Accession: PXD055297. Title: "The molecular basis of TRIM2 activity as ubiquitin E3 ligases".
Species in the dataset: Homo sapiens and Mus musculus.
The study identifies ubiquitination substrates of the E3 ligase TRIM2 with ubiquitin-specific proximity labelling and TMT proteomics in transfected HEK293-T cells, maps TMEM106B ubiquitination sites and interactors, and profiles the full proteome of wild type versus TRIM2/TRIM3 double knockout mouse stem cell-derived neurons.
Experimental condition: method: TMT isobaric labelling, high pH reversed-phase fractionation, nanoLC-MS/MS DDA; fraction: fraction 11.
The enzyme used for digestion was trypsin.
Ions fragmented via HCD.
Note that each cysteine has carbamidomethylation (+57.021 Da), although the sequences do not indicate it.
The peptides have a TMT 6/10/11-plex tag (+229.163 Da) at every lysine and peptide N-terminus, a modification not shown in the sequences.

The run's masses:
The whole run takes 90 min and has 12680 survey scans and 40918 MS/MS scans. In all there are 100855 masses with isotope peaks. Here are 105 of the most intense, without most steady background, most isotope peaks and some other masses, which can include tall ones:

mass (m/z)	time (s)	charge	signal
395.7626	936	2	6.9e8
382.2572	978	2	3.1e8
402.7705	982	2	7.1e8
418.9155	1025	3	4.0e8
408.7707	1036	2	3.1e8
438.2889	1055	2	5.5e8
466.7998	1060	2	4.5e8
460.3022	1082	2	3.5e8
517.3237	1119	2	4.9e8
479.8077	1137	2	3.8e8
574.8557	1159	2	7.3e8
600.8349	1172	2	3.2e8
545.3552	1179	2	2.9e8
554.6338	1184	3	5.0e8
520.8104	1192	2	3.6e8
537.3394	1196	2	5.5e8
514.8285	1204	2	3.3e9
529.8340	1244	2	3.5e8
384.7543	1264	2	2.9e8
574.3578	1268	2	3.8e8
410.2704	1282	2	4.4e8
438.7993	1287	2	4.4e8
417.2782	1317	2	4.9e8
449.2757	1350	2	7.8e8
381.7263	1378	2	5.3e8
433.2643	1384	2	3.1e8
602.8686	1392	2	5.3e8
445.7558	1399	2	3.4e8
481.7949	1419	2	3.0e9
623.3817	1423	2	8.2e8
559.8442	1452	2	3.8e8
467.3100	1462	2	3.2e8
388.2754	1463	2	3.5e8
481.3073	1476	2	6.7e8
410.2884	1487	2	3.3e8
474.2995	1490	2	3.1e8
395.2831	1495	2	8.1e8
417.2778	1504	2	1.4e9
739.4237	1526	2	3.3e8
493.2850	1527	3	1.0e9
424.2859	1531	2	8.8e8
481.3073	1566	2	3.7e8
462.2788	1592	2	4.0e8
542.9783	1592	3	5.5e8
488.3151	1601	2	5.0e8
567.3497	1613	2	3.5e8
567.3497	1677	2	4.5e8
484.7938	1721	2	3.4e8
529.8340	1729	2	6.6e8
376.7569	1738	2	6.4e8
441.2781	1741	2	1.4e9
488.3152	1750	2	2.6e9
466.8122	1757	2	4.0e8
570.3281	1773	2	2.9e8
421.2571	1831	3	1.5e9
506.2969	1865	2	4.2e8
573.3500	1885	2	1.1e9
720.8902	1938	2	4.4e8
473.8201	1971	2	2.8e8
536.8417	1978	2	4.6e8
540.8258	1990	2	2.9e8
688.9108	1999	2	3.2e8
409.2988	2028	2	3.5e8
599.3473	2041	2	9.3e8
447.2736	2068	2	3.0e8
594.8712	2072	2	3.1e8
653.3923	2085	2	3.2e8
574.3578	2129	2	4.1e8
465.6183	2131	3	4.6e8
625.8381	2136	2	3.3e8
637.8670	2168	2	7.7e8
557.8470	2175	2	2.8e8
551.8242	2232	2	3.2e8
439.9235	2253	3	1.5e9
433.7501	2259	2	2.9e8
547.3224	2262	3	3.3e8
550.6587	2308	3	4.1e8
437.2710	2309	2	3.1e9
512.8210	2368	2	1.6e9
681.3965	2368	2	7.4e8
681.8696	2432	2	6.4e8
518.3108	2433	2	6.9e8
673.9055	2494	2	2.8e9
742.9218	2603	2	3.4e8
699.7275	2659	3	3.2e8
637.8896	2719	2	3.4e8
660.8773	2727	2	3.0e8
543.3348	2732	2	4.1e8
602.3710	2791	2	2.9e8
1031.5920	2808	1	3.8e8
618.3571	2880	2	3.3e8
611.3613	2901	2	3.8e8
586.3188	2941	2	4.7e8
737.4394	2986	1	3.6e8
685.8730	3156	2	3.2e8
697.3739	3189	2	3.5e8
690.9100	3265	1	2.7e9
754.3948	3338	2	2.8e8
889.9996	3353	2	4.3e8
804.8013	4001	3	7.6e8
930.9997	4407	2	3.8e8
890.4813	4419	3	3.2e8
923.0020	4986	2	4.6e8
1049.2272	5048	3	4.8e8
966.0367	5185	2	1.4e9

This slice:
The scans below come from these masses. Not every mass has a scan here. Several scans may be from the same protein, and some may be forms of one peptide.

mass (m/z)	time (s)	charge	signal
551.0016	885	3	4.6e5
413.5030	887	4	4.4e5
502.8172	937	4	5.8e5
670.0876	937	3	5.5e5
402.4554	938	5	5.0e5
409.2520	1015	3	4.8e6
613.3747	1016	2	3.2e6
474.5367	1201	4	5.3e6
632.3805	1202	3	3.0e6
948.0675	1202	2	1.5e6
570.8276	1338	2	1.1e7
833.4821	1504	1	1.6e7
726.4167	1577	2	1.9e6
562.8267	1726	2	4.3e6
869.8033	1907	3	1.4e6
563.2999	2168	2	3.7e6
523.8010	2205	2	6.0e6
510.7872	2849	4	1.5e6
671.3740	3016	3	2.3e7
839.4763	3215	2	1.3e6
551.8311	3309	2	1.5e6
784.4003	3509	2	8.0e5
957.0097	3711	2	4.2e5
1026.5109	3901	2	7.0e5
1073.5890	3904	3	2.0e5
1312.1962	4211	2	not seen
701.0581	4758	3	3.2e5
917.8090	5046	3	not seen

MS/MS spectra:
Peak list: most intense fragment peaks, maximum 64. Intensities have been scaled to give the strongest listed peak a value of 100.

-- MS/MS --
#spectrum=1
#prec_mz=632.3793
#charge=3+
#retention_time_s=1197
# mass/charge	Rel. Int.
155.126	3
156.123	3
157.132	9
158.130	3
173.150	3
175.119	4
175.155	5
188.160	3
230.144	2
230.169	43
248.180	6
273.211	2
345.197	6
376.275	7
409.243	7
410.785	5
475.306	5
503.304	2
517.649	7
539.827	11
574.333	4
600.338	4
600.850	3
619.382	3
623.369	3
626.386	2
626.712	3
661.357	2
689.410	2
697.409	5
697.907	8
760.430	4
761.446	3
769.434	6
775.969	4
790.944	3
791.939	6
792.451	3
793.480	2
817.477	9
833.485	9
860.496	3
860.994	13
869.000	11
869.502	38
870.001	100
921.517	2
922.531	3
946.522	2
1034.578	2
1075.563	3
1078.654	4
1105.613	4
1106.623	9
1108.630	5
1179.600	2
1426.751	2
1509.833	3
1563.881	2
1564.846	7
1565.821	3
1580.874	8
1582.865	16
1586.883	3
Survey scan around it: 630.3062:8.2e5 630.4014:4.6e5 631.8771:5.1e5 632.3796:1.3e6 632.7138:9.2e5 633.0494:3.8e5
Matched peaks: 230.169 = tag ion | 345.197 = b1 | 376.275 = y1 | 409.243 = b3++ | 410.785 = y3++ | 475.306 = y4++ | 517.649 = y7+++ | 539.827 = y5++ | 760.430 = b7++ | 775.969 = y7++ | 817.477 = b3 | 946.522 = b4 | 1075.563 = b5 | 1078.654 = y5
Likeliest peptide: DKDEESKK [95%]
Protein: SWI/SNF-related matrix-associated actin-dependent regulator of chromatin subfamily A member 4 (Smarca4, Q3TKT4)

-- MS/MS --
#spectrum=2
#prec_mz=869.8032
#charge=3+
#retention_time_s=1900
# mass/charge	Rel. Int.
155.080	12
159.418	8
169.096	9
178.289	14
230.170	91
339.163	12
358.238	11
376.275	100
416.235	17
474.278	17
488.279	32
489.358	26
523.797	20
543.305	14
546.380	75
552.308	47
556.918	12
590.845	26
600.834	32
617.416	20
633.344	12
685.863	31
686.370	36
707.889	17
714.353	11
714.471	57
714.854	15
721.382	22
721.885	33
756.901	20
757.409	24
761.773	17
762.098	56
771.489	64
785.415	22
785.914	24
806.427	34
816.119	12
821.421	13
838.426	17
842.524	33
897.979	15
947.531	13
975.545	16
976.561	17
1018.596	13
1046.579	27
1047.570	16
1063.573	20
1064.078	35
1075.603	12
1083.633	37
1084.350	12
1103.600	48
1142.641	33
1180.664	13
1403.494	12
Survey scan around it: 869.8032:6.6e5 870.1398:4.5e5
Matched peaks: none
Likeliest peptide: no peptide assigned

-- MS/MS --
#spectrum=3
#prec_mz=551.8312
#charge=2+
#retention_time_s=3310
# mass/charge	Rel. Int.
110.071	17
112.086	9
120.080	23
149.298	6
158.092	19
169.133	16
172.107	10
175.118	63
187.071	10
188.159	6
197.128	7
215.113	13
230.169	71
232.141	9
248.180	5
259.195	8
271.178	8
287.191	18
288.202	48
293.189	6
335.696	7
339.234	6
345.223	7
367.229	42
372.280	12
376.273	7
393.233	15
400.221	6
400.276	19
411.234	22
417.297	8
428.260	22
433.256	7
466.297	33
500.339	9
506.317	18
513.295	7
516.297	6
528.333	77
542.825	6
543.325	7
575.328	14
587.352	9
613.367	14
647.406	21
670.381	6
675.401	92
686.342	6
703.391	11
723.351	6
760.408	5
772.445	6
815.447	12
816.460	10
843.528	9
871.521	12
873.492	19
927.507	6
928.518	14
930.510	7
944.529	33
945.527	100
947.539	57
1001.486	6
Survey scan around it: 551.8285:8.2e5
Matched peaks: 112.086 = imm R-NH3 | 120.080 = imm F | 158.092 = y1-NH3 | 169.133 = internal PV-CO | 175.118 = y1 | 197.128 = internal PV | 215.113 = y2-NH3 | 230.169 = tag ion | 232.141 = y2 | 259.195 = a1 | 287.191 = b1 | 372.280 = a2 | 400.221 = y7-NH3++ | 400.276 = b2 | 411.234 = y4-NH3 | 428.260 = y4 | 500.339 = a3 | 528.333 = b3 | 542.825 = prec-H2O++ | 543.325 = prec-H2O++ 13C | 575.328 = y5 | 647.406 = a4 | 675.401 = b4 | 703.391 = y6 | 772.445 = b5 | 843.528 = a6 | 871.521 = b6
Likeliest peptide: GLQFPVGR [99%]
Protein: Histone H2A type 1-F (Hist1h2af, Q8CGP5) (or a close relative)

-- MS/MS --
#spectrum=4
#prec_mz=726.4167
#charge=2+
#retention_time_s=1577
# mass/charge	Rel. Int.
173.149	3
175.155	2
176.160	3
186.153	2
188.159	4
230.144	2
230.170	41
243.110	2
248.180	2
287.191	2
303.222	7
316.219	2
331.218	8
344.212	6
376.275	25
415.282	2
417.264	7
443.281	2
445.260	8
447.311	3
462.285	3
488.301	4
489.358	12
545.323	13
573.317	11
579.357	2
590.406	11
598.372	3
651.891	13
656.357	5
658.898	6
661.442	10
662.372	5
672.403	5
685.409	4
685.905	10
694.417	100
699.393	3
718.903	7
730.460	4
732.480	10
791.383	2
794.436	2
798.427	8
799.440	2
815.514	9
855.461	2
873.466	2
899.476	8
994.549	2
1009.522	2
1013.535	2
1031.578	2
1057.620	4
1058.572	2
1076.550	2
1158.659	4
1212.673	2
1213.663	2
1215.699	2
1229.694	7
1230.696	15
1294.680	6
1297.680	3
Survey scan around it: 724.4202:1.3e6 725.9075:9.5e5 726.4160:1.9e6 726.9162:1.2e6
Matched peaks: 230.170 = tag ion | 303.222 = a1 | 331.218 = b1 | 376.275 = y1 | 417.264 = a2 | 445.260 = b2 | 489.358 = y2 | 545.323 = a3 | 573.317 = b3 | 590.406 = y3 | 656.357 = b4-CH4SO | 661.442 = y4 | 694.417 = prec-CH4SO++ | 732.480 = y5 | 791.383 = b5 | 798.427 = b6-CH4SO | 815.514 = y6-CH4SO | 899.476 = b7-CH4SO | 1057.620 = y8-CH4SO | 1076.550 = b8
Likeliest peptide: TNQM[Oxidation]AATIK [99%]
Protein: Protein RUFY3 (Rufy3, Q9D394)

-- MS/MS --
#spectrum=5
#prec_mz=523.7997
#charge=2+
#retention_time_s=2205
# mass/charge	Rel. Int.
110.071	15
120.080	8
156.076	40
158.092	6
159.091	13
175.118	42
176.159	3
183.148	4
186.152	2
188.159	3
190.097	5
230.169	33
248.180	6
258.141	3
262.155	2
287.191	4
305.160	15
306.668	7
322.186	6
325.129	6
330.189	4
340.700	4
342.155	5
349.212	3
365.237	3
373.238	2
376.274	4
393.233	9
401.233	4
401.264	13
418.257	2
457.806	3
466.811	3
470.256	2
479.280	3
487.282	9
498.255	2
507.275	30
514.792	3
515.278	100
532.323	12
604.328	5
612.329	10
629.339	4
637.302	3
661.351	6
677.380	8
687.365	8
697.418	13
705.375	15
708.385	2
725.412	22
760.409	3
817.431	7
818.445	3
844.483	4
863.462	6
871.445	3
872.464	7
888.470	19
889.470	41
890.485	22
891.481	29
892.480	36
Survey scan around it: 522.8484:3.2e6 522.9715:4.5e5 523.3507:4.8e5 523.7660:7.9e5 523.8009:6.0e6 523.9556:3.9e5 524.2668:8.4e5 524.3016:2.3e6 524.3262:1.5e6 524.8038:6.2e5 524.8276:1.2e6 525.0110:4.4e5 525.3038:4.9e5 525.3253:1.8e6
Matched peaks: 120.080 = imm F | 158.092 = y1-NH3 | 175.118 = y1 | 230.169 = tag ion | 287.191 = b1 | 305.160 = y2-NH3 | 322.186 = y2 | 373.238 = a2 | 401.233 = b2 | 487.282 = a3 | 514.792 = prec-H2O++ | 515.278 = b3 | 532.323 = y4 | 612.329 = b4 | 629.339 = y5-NH3 | 697.418 = a5 | 708.385 = b5-NH3 | 725.412 = b5 | 760.409 = y6
Likeliest peptide: GNNPIFR [99%]
Protein: Delta(24)-sterol reductase (Dhcr24, Q8VCH6)

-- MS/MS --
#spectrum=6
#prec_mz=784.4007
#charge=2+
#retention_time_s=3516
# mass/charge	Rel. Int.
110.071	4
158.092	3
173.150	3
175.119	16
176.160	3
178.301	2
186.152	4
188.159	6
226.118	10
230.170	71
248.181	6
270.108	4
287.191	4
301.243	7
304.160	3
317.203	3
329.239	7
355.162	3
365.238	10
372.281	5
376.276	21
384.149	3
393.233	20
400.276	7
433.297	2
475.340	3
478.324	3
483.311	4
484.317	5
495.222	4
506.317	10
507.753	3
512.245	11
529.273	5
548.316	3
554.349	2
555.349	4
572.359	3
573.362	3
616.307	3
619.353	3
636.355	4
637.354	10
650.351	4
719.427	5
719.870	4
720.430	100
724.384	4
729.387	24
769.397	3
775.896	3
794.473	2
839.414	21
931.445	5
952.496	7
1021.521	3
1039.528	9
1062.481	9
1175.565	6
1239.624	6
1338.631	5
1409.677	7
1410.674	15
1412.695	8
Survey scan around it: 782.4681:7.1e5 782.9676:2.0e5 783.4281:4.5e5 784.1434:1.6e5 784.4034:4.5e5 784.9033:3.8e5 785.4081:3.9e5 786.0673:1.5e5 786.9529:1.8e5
Matched peaks: 158.092 = y1-NH3 | 175.119 = y1 | 230.170 = tag ion | 304.160 = y2 | 355.162 = internal PQE | 365.238 = a1 | 393.233 = b1 | 478.324 = a2 | 506.317 = b2 | 512.245 = y4-NH3 | 529.273 = y4 | 616.307 = y5 | 619.353 = b3-H2O | 637.354 = b3 | 724.384 = b4 | 729.387 = y6 | 775.896 = prec-NH3++ | 839.414 = b5 | 931.445 = y8 | 952.496 = b6 | 1021.521 = b7-H2O | 1039.528 = b7 | 1062.481 = y9 | 1175.565 = y10
Likeliest peptide: YIMSDLSPQER [99%]
Protein: Teashirt homolog 3 (Tshz3, Q8CGV9)

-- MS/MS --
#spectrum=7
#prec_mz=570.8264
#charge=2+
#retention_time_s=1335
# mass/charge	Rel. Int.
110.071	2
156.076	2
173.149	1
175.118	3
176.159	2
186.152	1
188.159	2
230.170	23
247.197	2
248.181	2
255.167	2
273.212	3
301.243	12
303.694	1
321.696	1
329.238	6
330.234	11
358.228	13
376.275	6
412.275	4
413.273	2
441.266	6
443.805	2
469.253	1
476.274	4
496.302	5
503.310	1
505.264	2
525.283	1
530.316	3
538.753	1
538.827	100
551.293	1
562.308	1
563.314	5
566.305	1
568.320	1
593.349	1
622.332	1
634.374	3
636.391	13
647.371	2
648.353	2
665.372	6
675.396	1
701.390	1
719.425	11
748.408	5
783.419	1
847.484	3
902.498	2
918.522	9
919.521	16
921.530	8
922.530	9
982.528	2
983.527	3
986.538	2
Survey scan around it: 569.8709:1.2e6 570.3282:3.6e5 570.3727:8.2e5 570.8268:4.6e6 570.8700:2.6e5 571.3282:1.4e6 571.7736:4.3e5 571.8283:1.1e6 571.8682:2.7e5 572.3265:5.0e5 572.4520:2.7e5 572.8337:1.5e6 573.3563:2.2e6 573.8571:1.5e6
Matched peaks: 175.118 = y1 | 230.170 = tag ion | 301.243 = a1 | 329.238 = b1 | 412.275 = b2-CH4SO | 476.274 = b2 | 538.827 = prec-CH4SO++ | 551.293 = y5-NH3 | 562.308 = prec-NH3++ | 568.320 = y5 | 665.372 = y6 | 748.408 = y7-CH4SO
Likeliest peptide: VM[Oxidation]PPPQAR [90%]
Protein: NADH:ubiquinone oxidoreductase core subunit V3 (Ndufv3, Q3U422)

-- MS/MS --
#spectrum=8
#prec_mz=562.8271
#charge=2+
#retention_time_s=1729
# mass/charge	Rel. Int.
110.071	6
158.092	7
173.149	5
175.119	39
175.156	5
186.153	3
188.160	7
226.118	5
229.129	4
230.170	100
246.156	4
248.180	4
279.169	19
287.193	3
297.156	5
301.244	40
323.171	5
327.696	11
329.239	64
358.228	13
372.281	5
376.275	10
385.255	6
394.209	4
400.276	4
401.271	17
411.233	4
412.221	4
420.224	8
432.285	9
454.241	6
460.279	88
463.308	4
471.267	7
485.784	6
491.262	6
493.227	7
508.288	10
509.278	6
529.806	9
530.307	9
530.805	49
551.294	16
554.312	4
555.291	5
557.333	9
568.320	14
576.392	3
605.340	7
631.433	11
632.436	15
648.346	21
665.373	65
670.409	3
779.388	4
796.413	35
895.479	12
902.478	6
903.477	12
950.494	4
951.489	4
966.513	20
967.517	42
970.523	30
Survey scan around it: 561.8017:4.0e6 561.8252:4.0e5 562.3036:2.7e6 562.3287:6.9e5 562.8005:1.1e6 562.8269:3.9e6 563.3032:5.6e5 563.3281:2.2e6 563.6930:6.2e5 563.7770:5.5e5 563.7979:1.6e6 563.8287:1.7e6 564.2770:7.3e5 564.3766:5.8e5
Relative to scan 7, the neutral mass is about 16.00 Da lighter. Shared peaks include that scan's b1, y1, y5 and y6. Moved by the same mass: scan 7's b2 to 460.279.
Matched peaks: 158.092 = y1-NH3 | 175.119 = y1 | 226.118 = internal PQ | 229.129 = y2-NH3 | 230.170 = tag ion | 246.156 = y2 | 297.156 = internal PQA | 301.244 = a1 | 323.171 = internal PPQ | 329.239 = b1 | 394.209 = internal PPQA | 420.224 = internal PPPQ | 432.285 = a2 | 454.241 = y4-NH3 | 460.279 = b2 | 471.267 = y4 | 491.262 = internal PPPQA | 551.294 = y5-NH3 | 554.312 = prec-NH3++ | 557.333 = b3 | 568.320 = y5 | 648.346 = y6-NH3 | 665.373 = y6 | 779.388 = y7-NH3 | 796.413 = y7
Likeliest peptide: VMPPPQAR [99%]
Protein: NADH:ubiquinone oxidoreductase core subunit V3 (Ndufv3, Q3U422)

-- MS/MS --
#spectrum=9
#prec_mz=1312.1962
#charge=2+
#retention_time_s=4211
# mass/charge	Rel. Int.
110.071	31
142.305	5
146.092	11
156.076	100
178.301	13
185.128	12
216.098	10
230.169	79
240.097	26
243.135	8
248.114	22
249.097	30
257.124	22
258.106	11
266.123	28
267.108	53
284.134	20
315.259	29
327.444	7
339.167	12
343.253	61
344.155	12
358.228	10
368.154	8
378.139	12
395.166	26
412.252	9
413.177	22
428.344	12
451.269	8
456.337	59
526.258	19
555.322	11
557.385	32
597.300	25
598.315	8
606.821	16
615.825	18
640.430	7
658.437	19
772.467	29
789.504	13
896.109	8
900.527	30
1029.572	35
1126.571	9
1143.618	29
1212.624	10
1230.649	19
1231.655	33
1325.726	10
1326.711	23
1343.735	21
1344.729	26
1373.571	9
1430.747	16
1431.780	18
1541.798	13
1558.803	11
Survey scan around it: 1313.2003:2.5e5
Matched peaks: 110.071 = imm H | 156.076 = y1 | 185.128 = internal LA | 216.098 = internal TN | 230.169 = tag ion | 240.097 = internal QE-H2O | 243.135 = internal LE | 257.124 = internal QQ | 258.106 = internal QE | 266.123 = y2-H2O | 267.108 = y2-NH3 | 284.134 = y2 | 315.259 = a1 | 343.253 = b1 | 344.155 = internal TNQ | 395.166 = y3-H2O | 412.252 = internal QVLA | 413.177 = y3 | 428.344 = a2 | 456.337 = b2 | 526.258 = y4 | 557.385 = b3 | 597.300 = y5 | 640.430 = b4-H2O | 658.437 = b4 | 772.467 = b5 | 900.527 = b6 | 1029.572 = b7 | 1143.618 = b8 | 1212.624 = b9-H2O | 1230.649 = b9 | 1325.726 = b10-H2O | 1326.711 = b10-NH3 | 1343.735 = b10 | 1344.729 = b10 13C | 1430.747 = b11 | 1541.798 = b12-NH3 | 1558.803 = b12
Likeliest peptide: LITTNQENSLSQQQVLALEQH [99%]
Protein: Golgin subfamily A member 1 (Golga1, Q9CW79)

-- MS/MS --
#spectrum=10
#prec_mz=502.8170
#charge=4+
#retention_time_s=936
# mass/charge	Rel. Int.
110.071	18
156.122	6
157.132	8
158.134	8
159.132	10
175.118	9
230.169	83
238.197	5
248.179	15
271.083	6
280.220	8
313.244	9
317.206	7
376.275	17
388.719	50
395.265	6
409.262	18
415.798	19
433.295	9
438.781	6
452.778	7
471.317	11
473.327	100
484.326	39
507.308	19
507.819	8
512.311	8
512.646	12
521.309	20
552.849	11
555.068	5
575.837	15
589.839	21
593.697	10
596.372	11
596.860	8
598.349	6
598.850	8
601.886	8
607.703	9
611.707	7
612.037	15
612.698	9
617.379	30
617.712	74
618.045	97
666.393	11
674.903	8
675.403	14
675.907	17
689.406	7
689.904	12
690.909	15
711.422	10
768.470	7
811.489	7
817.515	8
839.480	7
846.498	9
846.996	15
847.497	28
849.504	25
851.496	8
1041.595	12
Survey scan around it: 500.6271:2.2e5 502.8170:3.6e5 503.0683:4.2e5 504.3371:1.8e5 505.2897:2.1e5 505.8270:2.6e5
Matched peaks: 110.071 = imm H | 230.169 = tag ion | 376.275 = y1 | 409.262 = b3++ | 415.798 = y3++ | 452.778 = b4++ | 473.327 = y2 | 484.326 = y4++ | 512.646 = b7+++ | 521.309 = b5++ | 552.849 = y5++ | 589.839 = b6++ | 596.372 = y6++ | 711.422 = y8++ | 768.470 = b7++ | 817.515 = b3 | 1041.595 = b5
Likeliest peptide: KTESHHKPK [99%]
Protein: Histone H2A type 1-F (Hist1h2af, Q8CGP5)

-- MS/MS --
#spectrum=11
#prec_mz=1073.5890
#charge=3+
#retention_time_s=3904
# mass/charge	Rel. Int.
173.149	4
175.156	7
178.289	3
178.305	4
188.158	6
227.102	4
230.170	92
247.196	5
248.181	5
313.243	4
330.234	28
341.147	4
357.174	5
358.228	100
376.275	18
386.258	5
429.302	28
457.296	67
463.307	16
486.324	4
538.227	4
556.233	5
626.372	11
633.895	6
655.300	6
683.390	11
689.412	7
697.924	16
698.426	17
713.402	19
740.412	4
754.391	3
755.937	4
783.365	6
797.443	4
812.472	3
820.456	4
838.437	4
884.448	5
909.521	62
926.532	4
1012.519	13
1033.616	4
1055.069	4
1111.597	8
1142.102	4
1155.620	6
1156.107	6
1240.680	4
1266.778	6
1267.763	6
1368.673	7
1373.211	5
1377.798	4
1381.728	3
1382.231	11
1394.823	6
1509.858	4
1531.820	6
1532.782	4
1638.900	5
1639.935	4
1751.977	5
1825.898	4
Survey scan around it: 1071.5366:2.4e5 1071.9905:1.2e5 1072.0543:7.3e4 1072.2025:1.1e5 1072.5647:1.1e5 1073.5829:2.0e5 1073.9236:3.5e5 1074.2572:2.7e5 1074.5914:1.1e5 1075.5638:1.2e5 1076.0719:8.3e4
Matched peaks: 227.102 = internal PE | 230.170 = tag ion | 330.234 = a1 | 341.147 = internal PEGG | 357.174 = internal VQE | 358.228 = b1 | 376.275 = y1 | 429.302 = a2 | 457.296 = b2 | 463.307 = y2 | 486.324 = internal QK | 556.233 = internal PEGGSQ | 626.372 = y3 | 633.895 = y7++ | 683.390 = b4 | 689.412 = y8-NH3++ | 697.924 = y8++ | 698.426 = y8++ 13C | 713.402 = y4 | 740.412 = b5 | 797.443 = b6 | 812.472 = y5 | 909.521 = y6 | 1012.519 = b8 | 1111.597 = b9 | 1155.620 = b17++ | 1266.778 = y7 | 1368.673 = b11 | 1373.211 = y21-NH3++ | 1377.798 = y8-NH3 | 1381.728 = y21++ | 1394.823 = y8 | 1509.858 = y9 | 1638.900 = y10 | 1751.977 = y11
Likeliest peptide: QVPEGGSQVQEVLEDQKPVSYSK [99%]
Protein: NADH:ubiquinone oxidoreductase core subunit V3 (Ndufv3, Q3U422)

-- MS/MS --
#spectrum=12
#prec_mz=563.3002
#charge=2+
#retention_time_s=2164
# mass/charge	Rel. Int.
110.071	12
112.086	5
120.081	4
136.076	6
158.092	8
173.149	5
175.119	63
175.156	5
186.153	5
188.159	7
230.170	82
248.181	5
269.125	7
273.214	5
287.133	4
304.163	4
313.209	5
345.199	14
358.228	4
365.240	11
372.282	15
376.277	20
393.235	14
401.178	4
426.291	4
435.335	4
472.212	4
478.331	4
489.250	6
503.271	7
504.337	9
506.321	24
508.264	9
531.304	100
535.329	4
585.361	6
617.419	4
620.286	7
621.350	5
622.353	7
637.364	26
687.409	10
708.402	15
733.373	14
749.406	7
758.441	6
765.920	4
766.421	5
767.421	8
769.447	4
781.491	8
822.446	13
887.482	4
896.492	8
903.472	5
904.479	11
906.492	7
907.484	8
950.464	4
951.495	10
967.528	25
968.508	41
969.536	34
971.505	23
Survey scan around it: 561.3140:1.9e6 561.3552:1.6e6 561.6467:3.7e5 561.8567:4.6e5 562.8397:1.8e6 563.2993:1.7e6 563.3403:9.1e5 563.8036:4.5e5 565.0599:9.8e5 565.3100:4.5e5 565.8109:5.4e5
Matched peaks: 112.086 = imm R-NH3 | 136.076 = imm Y | 158.092 = y1-NH3 | 175.119 = y1 | 230.170 = tag ion | 287.133 = y2-NH3 | 304.163 = y2 | 365.240 = a1 | 393.235 = b1 | 401.178 = y3-NH3 | 472.212 = y4-NH3 | 478.331 = a2 | 489.250 = y4 | 506.321 = b2 | 620.286 = y5 | 637.364 = b3 | 708.402 = b4 | 733.373 = y6 | 822.446 = b5 | 951.495 = b6
Likeliest peptide: YLMANER [99%]
Protein: Protein RUFY3 (Rufy3, Q9D394)

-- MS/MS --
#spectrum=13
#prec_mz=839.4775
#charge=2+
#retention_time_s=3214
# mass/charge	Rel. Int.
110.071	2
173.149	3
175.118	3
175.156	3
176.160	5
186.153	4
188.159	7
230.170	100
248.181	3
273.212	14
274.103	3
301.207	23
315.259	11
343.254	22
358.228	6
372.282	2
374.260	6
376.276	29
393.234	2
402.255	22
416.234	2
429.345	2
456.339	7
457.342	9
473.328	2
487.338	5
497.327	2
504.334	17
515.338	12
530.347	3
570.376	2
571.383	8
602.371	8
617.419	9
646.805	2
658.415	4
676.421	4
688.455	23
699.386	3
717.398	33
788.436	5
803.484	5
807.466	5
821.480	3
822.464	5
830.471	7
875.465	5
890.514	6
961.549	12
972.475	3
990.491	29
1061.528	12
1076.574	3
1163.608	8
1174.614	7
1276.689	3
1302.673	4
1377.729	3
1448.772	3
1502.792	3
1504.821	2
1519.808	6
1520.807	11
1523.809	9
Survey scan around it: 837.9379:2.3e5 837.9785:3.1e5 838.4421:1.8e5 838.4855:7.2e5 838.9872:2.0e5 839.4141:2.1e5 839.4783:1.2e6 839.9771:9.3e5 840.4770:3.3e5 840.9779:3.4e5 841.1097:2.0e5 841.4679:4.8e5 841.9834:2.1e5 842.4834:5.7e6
Matched peaks: 230.170 = tag ion | 273.212 = a1 | 274.103 = internal SDA | 301.207 = b1 | 374.260 = a2 | 376.276 = y1 | 402.255 = b2 | 497.327 = b3-H2O | 504.334 = y2 | 515.338 = b3 | 602.371 = b4 | 617.419 = y3 | 688.455 = y4 | 699.386 = b5-H2O | 717.398 = b5 | 788.436 = b6 | 803.484 = y5 | 830.471 = prec-H2O++ | 875.465 = b7 | 890.514 = y6 | 961.549 = y7 | 972.475 = b8-H2O | 990.491 = b8 | 1061.528 = b9 | 1076.574 = y8 | 1163.608 = y9 | 1174.614 = b10 | 1276.689 = y10 | 1302.673 = b11 | 1377.729 = y11
Likeliest peptide: ATLSDASDALQK [99%]
Protein: Teashirt homolog 3 (Tshz3, Q8CGV9)

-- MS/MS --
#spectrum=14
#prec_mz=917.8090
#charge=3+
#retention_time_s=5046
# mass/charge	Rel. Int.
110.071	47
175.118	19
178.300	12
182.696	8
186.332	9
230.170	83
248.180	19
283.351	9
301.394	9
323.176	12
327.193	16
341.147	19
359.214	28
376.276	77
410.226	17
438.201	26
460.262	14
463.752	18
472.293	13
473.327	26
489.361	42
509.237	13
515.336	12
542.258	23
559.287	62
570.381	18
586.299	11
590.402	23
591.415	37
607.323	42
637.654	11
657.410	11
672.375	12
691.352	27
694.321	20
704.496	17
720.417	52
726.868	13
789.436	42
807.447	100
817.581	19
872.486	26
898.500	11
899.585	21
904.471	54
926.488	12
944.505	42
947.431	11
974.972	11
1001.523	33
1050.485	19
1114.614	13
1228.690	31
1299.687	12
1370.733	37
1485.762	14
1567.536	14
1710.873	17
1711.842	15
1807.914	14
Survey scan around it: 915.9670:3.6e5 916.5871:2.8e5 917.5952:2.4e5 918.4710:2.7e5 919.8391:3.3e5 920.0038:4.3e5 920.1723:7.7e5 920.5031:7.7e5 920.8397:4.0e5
Matched peaks: 110.071 = imm H | 175.118 = y1 | 230.170 = tag ion | 341.147 = internal PQD | 359.214 = b1 | 438.201 = internal PPQD | 460.262 = b2 | 463.752 = b6-H2O++ | 509.237 = internal PPQDA | 542.258 = y5-NH3 | 559.287 = y5 | 607.323 = b3 | 672.375 = y6 | 691.352 = b10++ | 720.417 = b4 | 726.868 = b11++ | 789.436 = b5-H2O | 807.447 = b5 | 872.486 = y8 | 904.471 = y17++ | 926.488 = b6-H2O | 944.505 = b6 | 974.972 = b16-H2O++ | 1001.523 = y9 | 1114.614 = y10 | 1299.687 = y12 | 1370.733 = y13 | 1485.762 = y14 | 1710.873 = y16 | 1807.914 = y17
Likeliest peptide: ETFLSHPPQDAANLESLIPSAER [99%]
Protein: Leucine-rich repeats and immunoglobulin-like domains protein 2 (Lrig2, Q52KR2)

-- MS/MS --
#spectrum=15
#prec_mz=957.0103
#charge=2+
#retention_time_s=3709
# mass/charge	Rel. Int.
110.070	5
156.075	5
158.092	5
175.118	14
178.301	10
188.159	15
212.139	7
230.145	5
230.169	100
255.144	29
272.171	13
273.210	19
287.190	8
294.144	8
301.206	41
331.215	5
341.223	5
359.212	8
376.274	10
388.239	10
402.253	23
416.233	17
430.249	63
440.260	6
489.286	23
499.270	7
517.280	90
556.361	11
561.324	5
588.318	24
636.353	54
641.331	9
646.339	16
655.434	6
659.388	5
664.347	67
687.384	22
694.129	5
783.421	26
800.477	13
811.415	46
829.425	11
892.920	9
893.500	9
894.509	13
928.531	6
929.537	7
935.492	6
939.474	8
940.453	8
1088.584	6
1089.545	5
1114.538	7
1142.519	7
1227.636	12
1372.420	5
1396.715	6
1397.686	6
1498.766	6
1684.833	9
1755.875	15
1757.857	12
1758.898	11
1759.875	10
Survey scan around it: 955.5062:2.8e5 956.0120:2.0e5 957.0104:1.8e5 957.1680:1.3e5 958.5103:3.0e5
Matched peaks: 158.092 = y1-NH3 | 175.118 = y1 | 230.169 = tag ion | 255.144 = y2-NH3 | 272.171 = y2 | 287.190 = b1 | 388.239 = a2 | 416.233 = b2 | 440.260 = y4 | 489.286 = a3 | 499.270 = b3-H2O | 517.280 = b3 | 588.318 = b4 | 641.331 = y7 | 659.388 = a5 | 687.384 = b5 | 800.477 = b6 | 928.531 = b7 | 1396.715 = y14
Likeliest peptide: GETAVLQCIAGGSPAPR [99%]
Protein: Leucine-rich repeats and immunoglobulin-like domains protein 2 (Lrig2, Q52KR2)

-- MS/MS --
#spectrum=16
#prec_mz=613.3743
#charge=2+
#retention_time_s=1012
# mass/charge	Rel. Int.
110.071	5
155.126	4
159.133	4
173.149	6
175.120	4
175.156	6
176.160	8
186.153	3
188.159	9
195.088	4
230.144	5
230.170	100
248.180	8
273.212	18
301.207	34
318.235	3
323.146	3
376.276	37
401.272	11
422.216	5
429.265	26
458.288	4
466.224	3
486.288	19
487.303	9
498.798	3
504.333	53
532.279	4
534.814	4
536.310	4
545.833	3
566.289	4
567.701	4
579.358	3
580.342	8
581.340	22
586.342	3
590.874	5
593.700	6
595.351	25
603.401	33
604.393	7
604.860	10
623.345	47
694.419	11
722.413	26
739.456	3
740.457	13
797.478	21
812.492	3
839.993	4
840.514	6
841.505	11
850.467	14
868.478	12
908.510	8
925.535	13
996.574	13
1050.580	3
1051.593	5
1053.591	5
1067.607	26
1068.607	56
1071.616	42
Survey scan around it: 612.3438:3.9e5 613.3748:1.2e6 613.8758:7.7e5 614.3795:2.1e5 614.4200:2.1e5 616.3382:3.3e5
Matched peaks: 110.071 = imm H | 195.088 = internal GH | 230.170 = tag ion | 273.212 = a1 | 301.207 = b1 | 323.146 = internal QGH | 376.276 = y1 | 401.272 = a2 | 422.216 = internal QGHV | 429.265 = b2 | 458.288 = a3 | 486.288 = b3 | 487.303 = y2-NH3 | 504.333 = y2 | 595.351 = a4 | 603.401 = y3 | 604.860 = prec-NH3++ | 623.345 = b4 | 694.419 = a5 | 722.413 = b5 | 740.457 = y4 | 797.478 = y5 | 850.467 = b6 | 908.510 = y6-NH3 | 925.535 = y6
Likeliest peptide: AQGHVQK [99%]
Protein: NADH:ubiquinone oxidoreductase core subunit V3 (Ndufv3, Q3U422)

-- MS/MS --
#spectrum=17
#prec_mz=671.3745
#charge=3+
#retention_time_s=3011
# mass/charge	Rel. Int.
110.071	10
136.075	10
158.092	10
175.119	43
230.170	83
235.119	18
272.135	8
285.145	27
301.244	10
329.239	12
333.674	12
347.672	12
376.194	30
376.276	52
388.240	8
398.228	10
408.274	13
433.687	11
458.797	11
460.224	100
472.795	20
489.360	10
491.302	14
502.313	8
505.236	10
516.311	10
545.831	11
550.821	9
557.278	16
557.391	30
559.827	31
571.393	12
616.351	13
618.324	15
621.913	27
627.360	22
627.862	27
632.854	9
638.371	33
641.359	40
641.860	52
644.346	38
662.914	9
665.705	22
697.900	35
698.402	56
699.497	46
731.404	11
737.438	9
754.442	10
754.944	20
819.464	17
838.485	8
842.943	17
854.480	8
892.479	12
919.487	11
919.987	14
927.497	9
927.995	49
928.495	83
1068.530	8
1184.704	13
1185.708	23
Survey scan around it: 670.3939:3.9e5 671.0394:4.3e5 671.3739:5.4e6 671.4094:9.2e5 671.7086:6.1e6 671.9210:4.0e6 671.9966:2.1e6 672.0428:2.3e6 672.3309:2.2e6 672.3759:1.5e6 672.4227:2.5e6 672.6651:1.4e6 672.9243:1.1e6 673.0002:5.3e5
Matched peaks: 136.075 = imm Y | 158.092 = y1-NH3 | 175.119 = y1 | 230.170 = tag ion | 272.135 = y2-NH3 | 301.244 = a1 | 329.239 = b1 | 376.194 = y3 | 408.274 = b3++ | 472.795 = b4++ | 505.236 = y4 | 516.311 = b5++ | 550.821 = b6-H2O++ | 559.827 = b6++ | 616.351 = internal KEE | 618.324 = y5 | 641.359 = b7++ | 641.860 = b7++ 13C | 665.705 = prec-NH3+++ | 697.900 = b8++ | 698.402 = b8++ 13C | 731.404 = y6 | 754.442 = b9++ | 1068.530 = y9
Likeliest peptide: VKEESSYLLESNR [65%]; or VKEESSYILESNR [35%]
Protein: Protein RUFY3 (Rufy3, Q9D394)

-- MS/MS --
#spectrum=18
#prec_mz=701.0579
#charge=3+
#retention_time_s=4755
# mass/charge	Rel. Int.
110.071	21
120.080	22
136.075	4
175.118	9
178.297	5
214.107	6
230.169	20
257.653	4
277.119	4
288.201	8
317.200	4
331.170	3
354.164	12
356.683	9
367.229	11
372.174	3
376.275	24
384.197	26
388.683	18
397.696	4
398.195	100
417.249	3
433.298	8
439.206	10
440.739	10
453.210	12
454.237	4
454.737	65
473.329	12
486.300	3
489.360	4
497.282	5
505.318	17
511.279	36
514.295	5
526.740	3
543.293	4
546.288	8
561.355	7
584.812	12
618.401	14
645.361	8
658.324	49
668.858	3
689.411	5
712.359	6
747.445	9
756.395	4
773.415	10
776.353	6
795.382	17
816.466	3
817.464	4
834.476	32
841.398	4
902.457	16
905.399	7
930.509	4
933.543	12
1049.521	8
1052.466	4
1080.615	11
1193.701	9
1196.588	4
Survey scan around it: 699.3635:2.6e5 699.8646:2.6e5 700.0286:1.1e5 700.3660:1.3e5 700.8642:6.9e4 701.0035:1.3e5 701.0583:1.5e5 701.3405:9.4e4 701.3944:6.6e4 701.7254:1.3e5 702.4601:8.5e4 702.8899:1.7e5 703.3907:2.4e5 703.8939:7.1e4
Matched peaks: 110.071 = imm H | 120.080 = imm F | 230.169 = tag ion | 317.200 = b1 | 354.164 = internal ELE-H2O | 372.174 = internal ELE | 376.275 = y1 | 398.195 = b5++ | 454.737 = b6++ | 505.318 = y2 | 511.279 = b7++ | 543.293 = b3 | 584.812 = b8++ | 618.401 = y3 | 658.324 = b4 | 668.858 = b10-H2O++ | 747.445 = y4 | 795.382 = b5 | 816.466 = y5-H2O | 834.476 = y5 | 933.543 = y6 | 1080.615 = y7 | 1193.701 = y8
Likeliest peptide: SPEDHLLFVSELEK [99%]
Protein: Teashirt homolog 3 (Tshz3, Q8CGV9)

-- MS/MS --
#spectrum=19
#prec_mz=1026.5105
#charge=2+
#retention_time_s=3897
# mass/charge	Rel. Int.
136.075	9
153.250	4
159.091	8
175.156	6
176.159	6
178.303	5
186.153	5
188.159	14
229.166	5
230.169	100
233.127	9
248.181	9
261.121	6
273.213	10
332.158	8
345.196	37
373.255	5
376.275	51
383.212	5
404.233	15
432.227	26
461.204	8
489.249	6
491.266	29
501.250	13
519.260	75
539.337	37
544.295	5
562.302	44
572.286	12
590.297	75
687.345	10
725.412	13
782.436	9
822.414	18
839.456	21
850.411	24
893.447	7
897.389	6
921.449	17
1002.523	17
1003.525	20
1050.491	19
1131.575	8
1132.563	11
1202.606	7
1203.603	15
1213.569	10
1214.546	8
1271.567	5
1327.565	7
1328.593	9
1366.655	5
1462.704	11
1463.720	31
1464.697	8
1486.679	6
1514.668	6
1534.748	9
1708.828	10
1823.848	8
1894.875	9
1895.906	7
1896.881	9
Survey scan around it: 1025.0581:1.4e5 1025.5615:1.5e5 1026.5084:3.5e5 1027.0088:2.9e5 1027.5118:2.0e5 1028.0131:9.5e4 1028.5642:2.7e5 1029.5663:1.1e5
Matched peaks: 136.075 = imm Y | 159.091 = imm W | 230.169 = tag ion | 233.127 = internal PY-CO | 261.121 = internal PY | 332.158 = internal APY | 345.196 = b1 | 376.275 = y1 | 404.233 = a2 | 432.227 = b2 | 461.204 = internal PYAE | 491.266 = a3 | 501.250 = b3-H2O | 519.260 = b3 | 539.337 = y2 | 562.302 = a4 | 572.286 = b4-H2O | 590.297 = b4 | 687.345 = b5 | 725.412 = y3 | 782.436 = y4 | 822.414 = a6 | 839.456 = y5 | 850.411 = b6 | 921.449 = b7 | 1002.523 = y6 | 1003.525 = y6 13C | 1050.491 = b8 | 1131.575 = y7 | 1202.606 = y8 | 1462.704 = y10
Likeliest peptide: DSSAPYAEYGGWYK [99%]
Protein: Kinesin light chain 4 (Klc4, Q9DBS5)

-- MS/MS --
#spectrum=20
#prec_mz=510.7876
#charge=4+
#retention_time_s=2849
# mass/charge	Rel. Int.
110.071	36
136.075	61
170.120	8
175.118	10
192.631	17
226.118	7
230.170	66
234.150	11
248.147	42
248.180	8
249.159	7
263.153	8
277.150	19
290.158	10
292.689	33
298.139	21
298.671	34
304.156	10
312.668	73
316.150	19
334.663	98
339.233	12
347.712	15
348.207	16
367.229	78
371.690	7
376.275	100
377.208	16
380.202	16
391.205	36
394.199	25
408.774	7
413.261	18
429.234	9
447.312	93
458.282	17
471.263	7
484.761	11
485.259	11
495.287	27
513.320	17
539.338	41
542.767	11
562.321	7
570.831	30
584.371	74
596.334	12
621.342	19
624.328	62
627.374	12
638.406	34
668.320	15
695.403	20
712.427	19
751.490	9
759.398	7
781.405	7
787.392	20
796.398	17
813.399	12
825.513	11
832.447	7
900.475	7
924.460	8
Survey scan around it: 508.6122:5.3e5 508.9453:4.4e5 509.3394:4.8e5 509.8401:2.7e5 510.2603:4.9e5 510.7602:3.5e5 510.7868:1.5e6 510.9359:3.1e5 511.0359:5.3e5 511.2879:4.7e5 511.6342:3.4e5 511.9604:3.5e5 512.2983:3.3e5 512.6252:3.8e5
Matched peaks: 110.071 = imm H | 136.075 = imm Y | 230.170 = tag ion | 248.147 = b2++ | 292.689 = y3++ | 298.139 = internal LN[Deamidated]S-H2O | 304.156 = b3-NH3++ | 312.668 = b3++ | 316.150 = internal LN[Deamidated]S | 339.233 = a1 | 348.207 = y4-NH3++ | 367.229 = b1 | 376.275 = y1 | 394.199 = b4++ | 413.261 = y5++ | 429.234 = internal LN[Deamidated]SI | 447.312 = y2 | 495.287 = b2 | 513.320 = y7++ | 542.767 = b7-H2O++ | 562.321 = y8-NH3++ | 570.831 = y8++ | 584.371 = y3 | 596.334 = a3 | 624.328 = b3 | 627.374 = y9++ | 695.403 = y4-NH3 | 712.427 = y4 | 759.398 = a4 | 787.392 = b4 | 825.513 = y5 | 900.475 = b5
Likeliest peptide: HQEYLN[Deamidated]SILQHAK [99%]
Protein: SWI/SNF-related matrix-associated actin-dependent regulator of chromatin subfamily A member 4 (Smarca4, Q3TKT4) (or a close relative)

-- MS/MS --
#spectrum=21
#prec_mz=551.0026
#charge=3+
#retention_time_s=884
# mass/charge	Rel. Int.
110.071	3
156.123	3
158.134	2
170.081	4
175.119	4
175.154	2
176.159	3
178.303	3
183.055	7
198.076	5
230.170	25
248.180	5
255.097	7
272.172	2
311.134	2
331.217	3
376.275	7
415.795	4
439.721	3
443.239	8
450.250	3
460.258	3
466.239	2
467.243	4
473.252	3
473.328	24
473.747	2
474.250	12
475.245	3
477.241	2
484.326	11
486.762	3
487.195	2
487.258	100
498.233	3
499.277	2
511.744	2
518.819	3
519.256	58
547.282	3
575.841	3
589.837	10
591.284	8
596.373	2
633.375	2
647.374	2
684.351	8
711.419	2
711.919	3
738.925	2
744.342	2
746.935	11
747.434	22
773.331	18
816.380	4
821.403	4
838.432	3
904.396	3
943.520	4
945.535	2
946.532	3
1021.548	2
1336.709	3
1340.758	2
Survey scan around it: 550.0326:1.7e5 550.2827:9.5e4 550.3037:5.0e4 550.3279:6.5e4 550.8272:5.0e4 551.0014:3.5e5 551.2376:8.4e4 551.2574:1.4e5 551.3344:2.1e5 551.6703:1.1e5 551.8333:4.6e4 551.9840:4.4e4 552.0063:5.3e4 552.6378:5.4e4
Against scan 10, the neutral mass is about 357.25 Da lighter. Shared peaks include that scan's y1, y2, y3++, y4++ and y6++. Shifted by that mass, divided by the ion's charge: scan 10's b3 to 460.258 (b2 here), b5 to 684.351 (b4 here), b7++ to 589.837 (b6++ here).
Matched peaks: 110.071 = imm H | 230.170 = tag ion | 331.217 = b1 | 376.275 = y1 | 415.795 = y3++ | 460.258 = b2 | 473.328 = y2 | 484.326 = y4++ | 589.837 = b6++ | 596.373 = y6++ | 684.351 = b4 | 821.403 = b5
Likeliest peptide: TESHHKPK [99%]
Protein: Histone H2A type 1-F (Hist1h2af, Q8CGP5)

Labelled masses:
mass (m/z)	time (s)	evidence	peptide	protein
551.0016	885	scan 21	TESHHKPK	Hist1h2af
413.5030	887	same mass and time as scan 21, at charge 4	TESHHKPK	Hist1h2af
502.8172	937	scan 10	KTESHHKPK	Hist1h2af
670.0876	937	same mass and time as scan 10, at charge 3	KTESHHKPK	Hist1h2af
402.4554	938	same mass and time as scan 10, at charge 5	KTESHHKPK	Hist1h2af
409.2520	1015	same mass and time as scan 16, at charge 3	AQGHVQK	Ndufv3
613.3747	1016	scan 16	AQGHVQK	Ndufv3
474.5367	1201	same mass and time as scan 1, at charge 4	DKDEESKK	Smarca4
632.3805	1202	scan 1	DKDEESKK	Smarca4
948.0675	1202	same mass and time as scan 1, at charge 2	DKDEESKK	Smarca4
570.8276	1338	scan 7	VM[Oxidation]PPPQAR	Ndufv3
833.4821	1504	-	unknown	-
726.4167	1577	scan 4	TNQM[Oxidation]AATIK	Rufy3
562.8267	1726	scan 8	VMPPPQAR	Ndufv3
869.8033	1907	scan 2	unknown	-
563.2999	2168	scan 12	YLMANER	Rufy3
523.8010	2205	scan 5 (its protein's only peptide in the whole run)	GNNPIFR	Dhcr24 (rests on one peptide)
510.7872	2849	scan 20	HQEYLN[Deamidated]SILQHAK	Smarca4 (or a close relative)
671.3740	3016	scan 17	VKEESSYLLESNR (I or L uncertain)	Rufy3
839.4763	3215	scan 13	ATLSDASDALQK	Tshz3
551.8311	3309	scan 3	GLQFPVGR	Hist1h2af (or a close relative)
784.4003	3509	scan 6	YIMSDLSPQER	Tshz3
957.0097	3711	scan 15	GETAVLQCIAGGSPAPR	Lrig2
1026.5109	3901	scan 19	DSSAPYAEYGGWYK	Klc4
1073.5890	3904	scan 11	QVPEGGSQVQEVLEDQKPVSYSK	Ndufv3
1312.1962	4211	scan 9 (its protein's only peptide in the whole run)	LITTNQENSLSQQQVLALEQH	Golga1 (rests on one peptide)
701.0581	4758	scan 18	SPEDHLLFVSELEK	Tshz3
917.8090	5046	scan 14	ETFLSHPPQDAANLESLIPSAER	Lrig2

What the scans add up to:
- Scans 1 and 20: 2 peptides of SWI/SNF-related matrix-associated actin-dependent regulator of chromatin subfamily A member 4 (Smarca4, Q3TKT4). These scans cover residues 472-484 and 1399-1406 of its 1613 residues. 1 of the peptides could also come from a close relative.
- Scans 3, 10 and 21: 3 peptides of Histone H2A type 1-F (Hist1h2af, Q8CGP5). These scans cover residues 23-30 and 120-128 of its 130 residues. 1 of the peptides could also come from a close relative.
- Scans 4, 12 and 17: 3 peptides of Protein RUFY3 (Rufy3, Q9D394). These scans cover residues 63-69, 316-328 and 433-441 of its 469 residues.
- Scans 6, 13 and 18: 3 peptides of Teashirt homolog 3 (Tshz3, Q8CGV9). These scans cover residues 343-354, 922-932 and 1067-1080 of its 1081 residues.
- Scans 7, 8, 11 and 16: 3 peptides of NADH:ubiquinone oxidoreductase core subunit V3 (Ndufv3, Q3U422). These scans cover residues 128-135, 141-147 and 355-377 of its 468 residues.
- Scans 14 and 15: 2 peptides of Leucine-rich repeats and immunoglobulin-like domains protein 2 (Lrig2, Q52KR2). These scans cover residues 709-725 and 943-965 of its 1054 residues.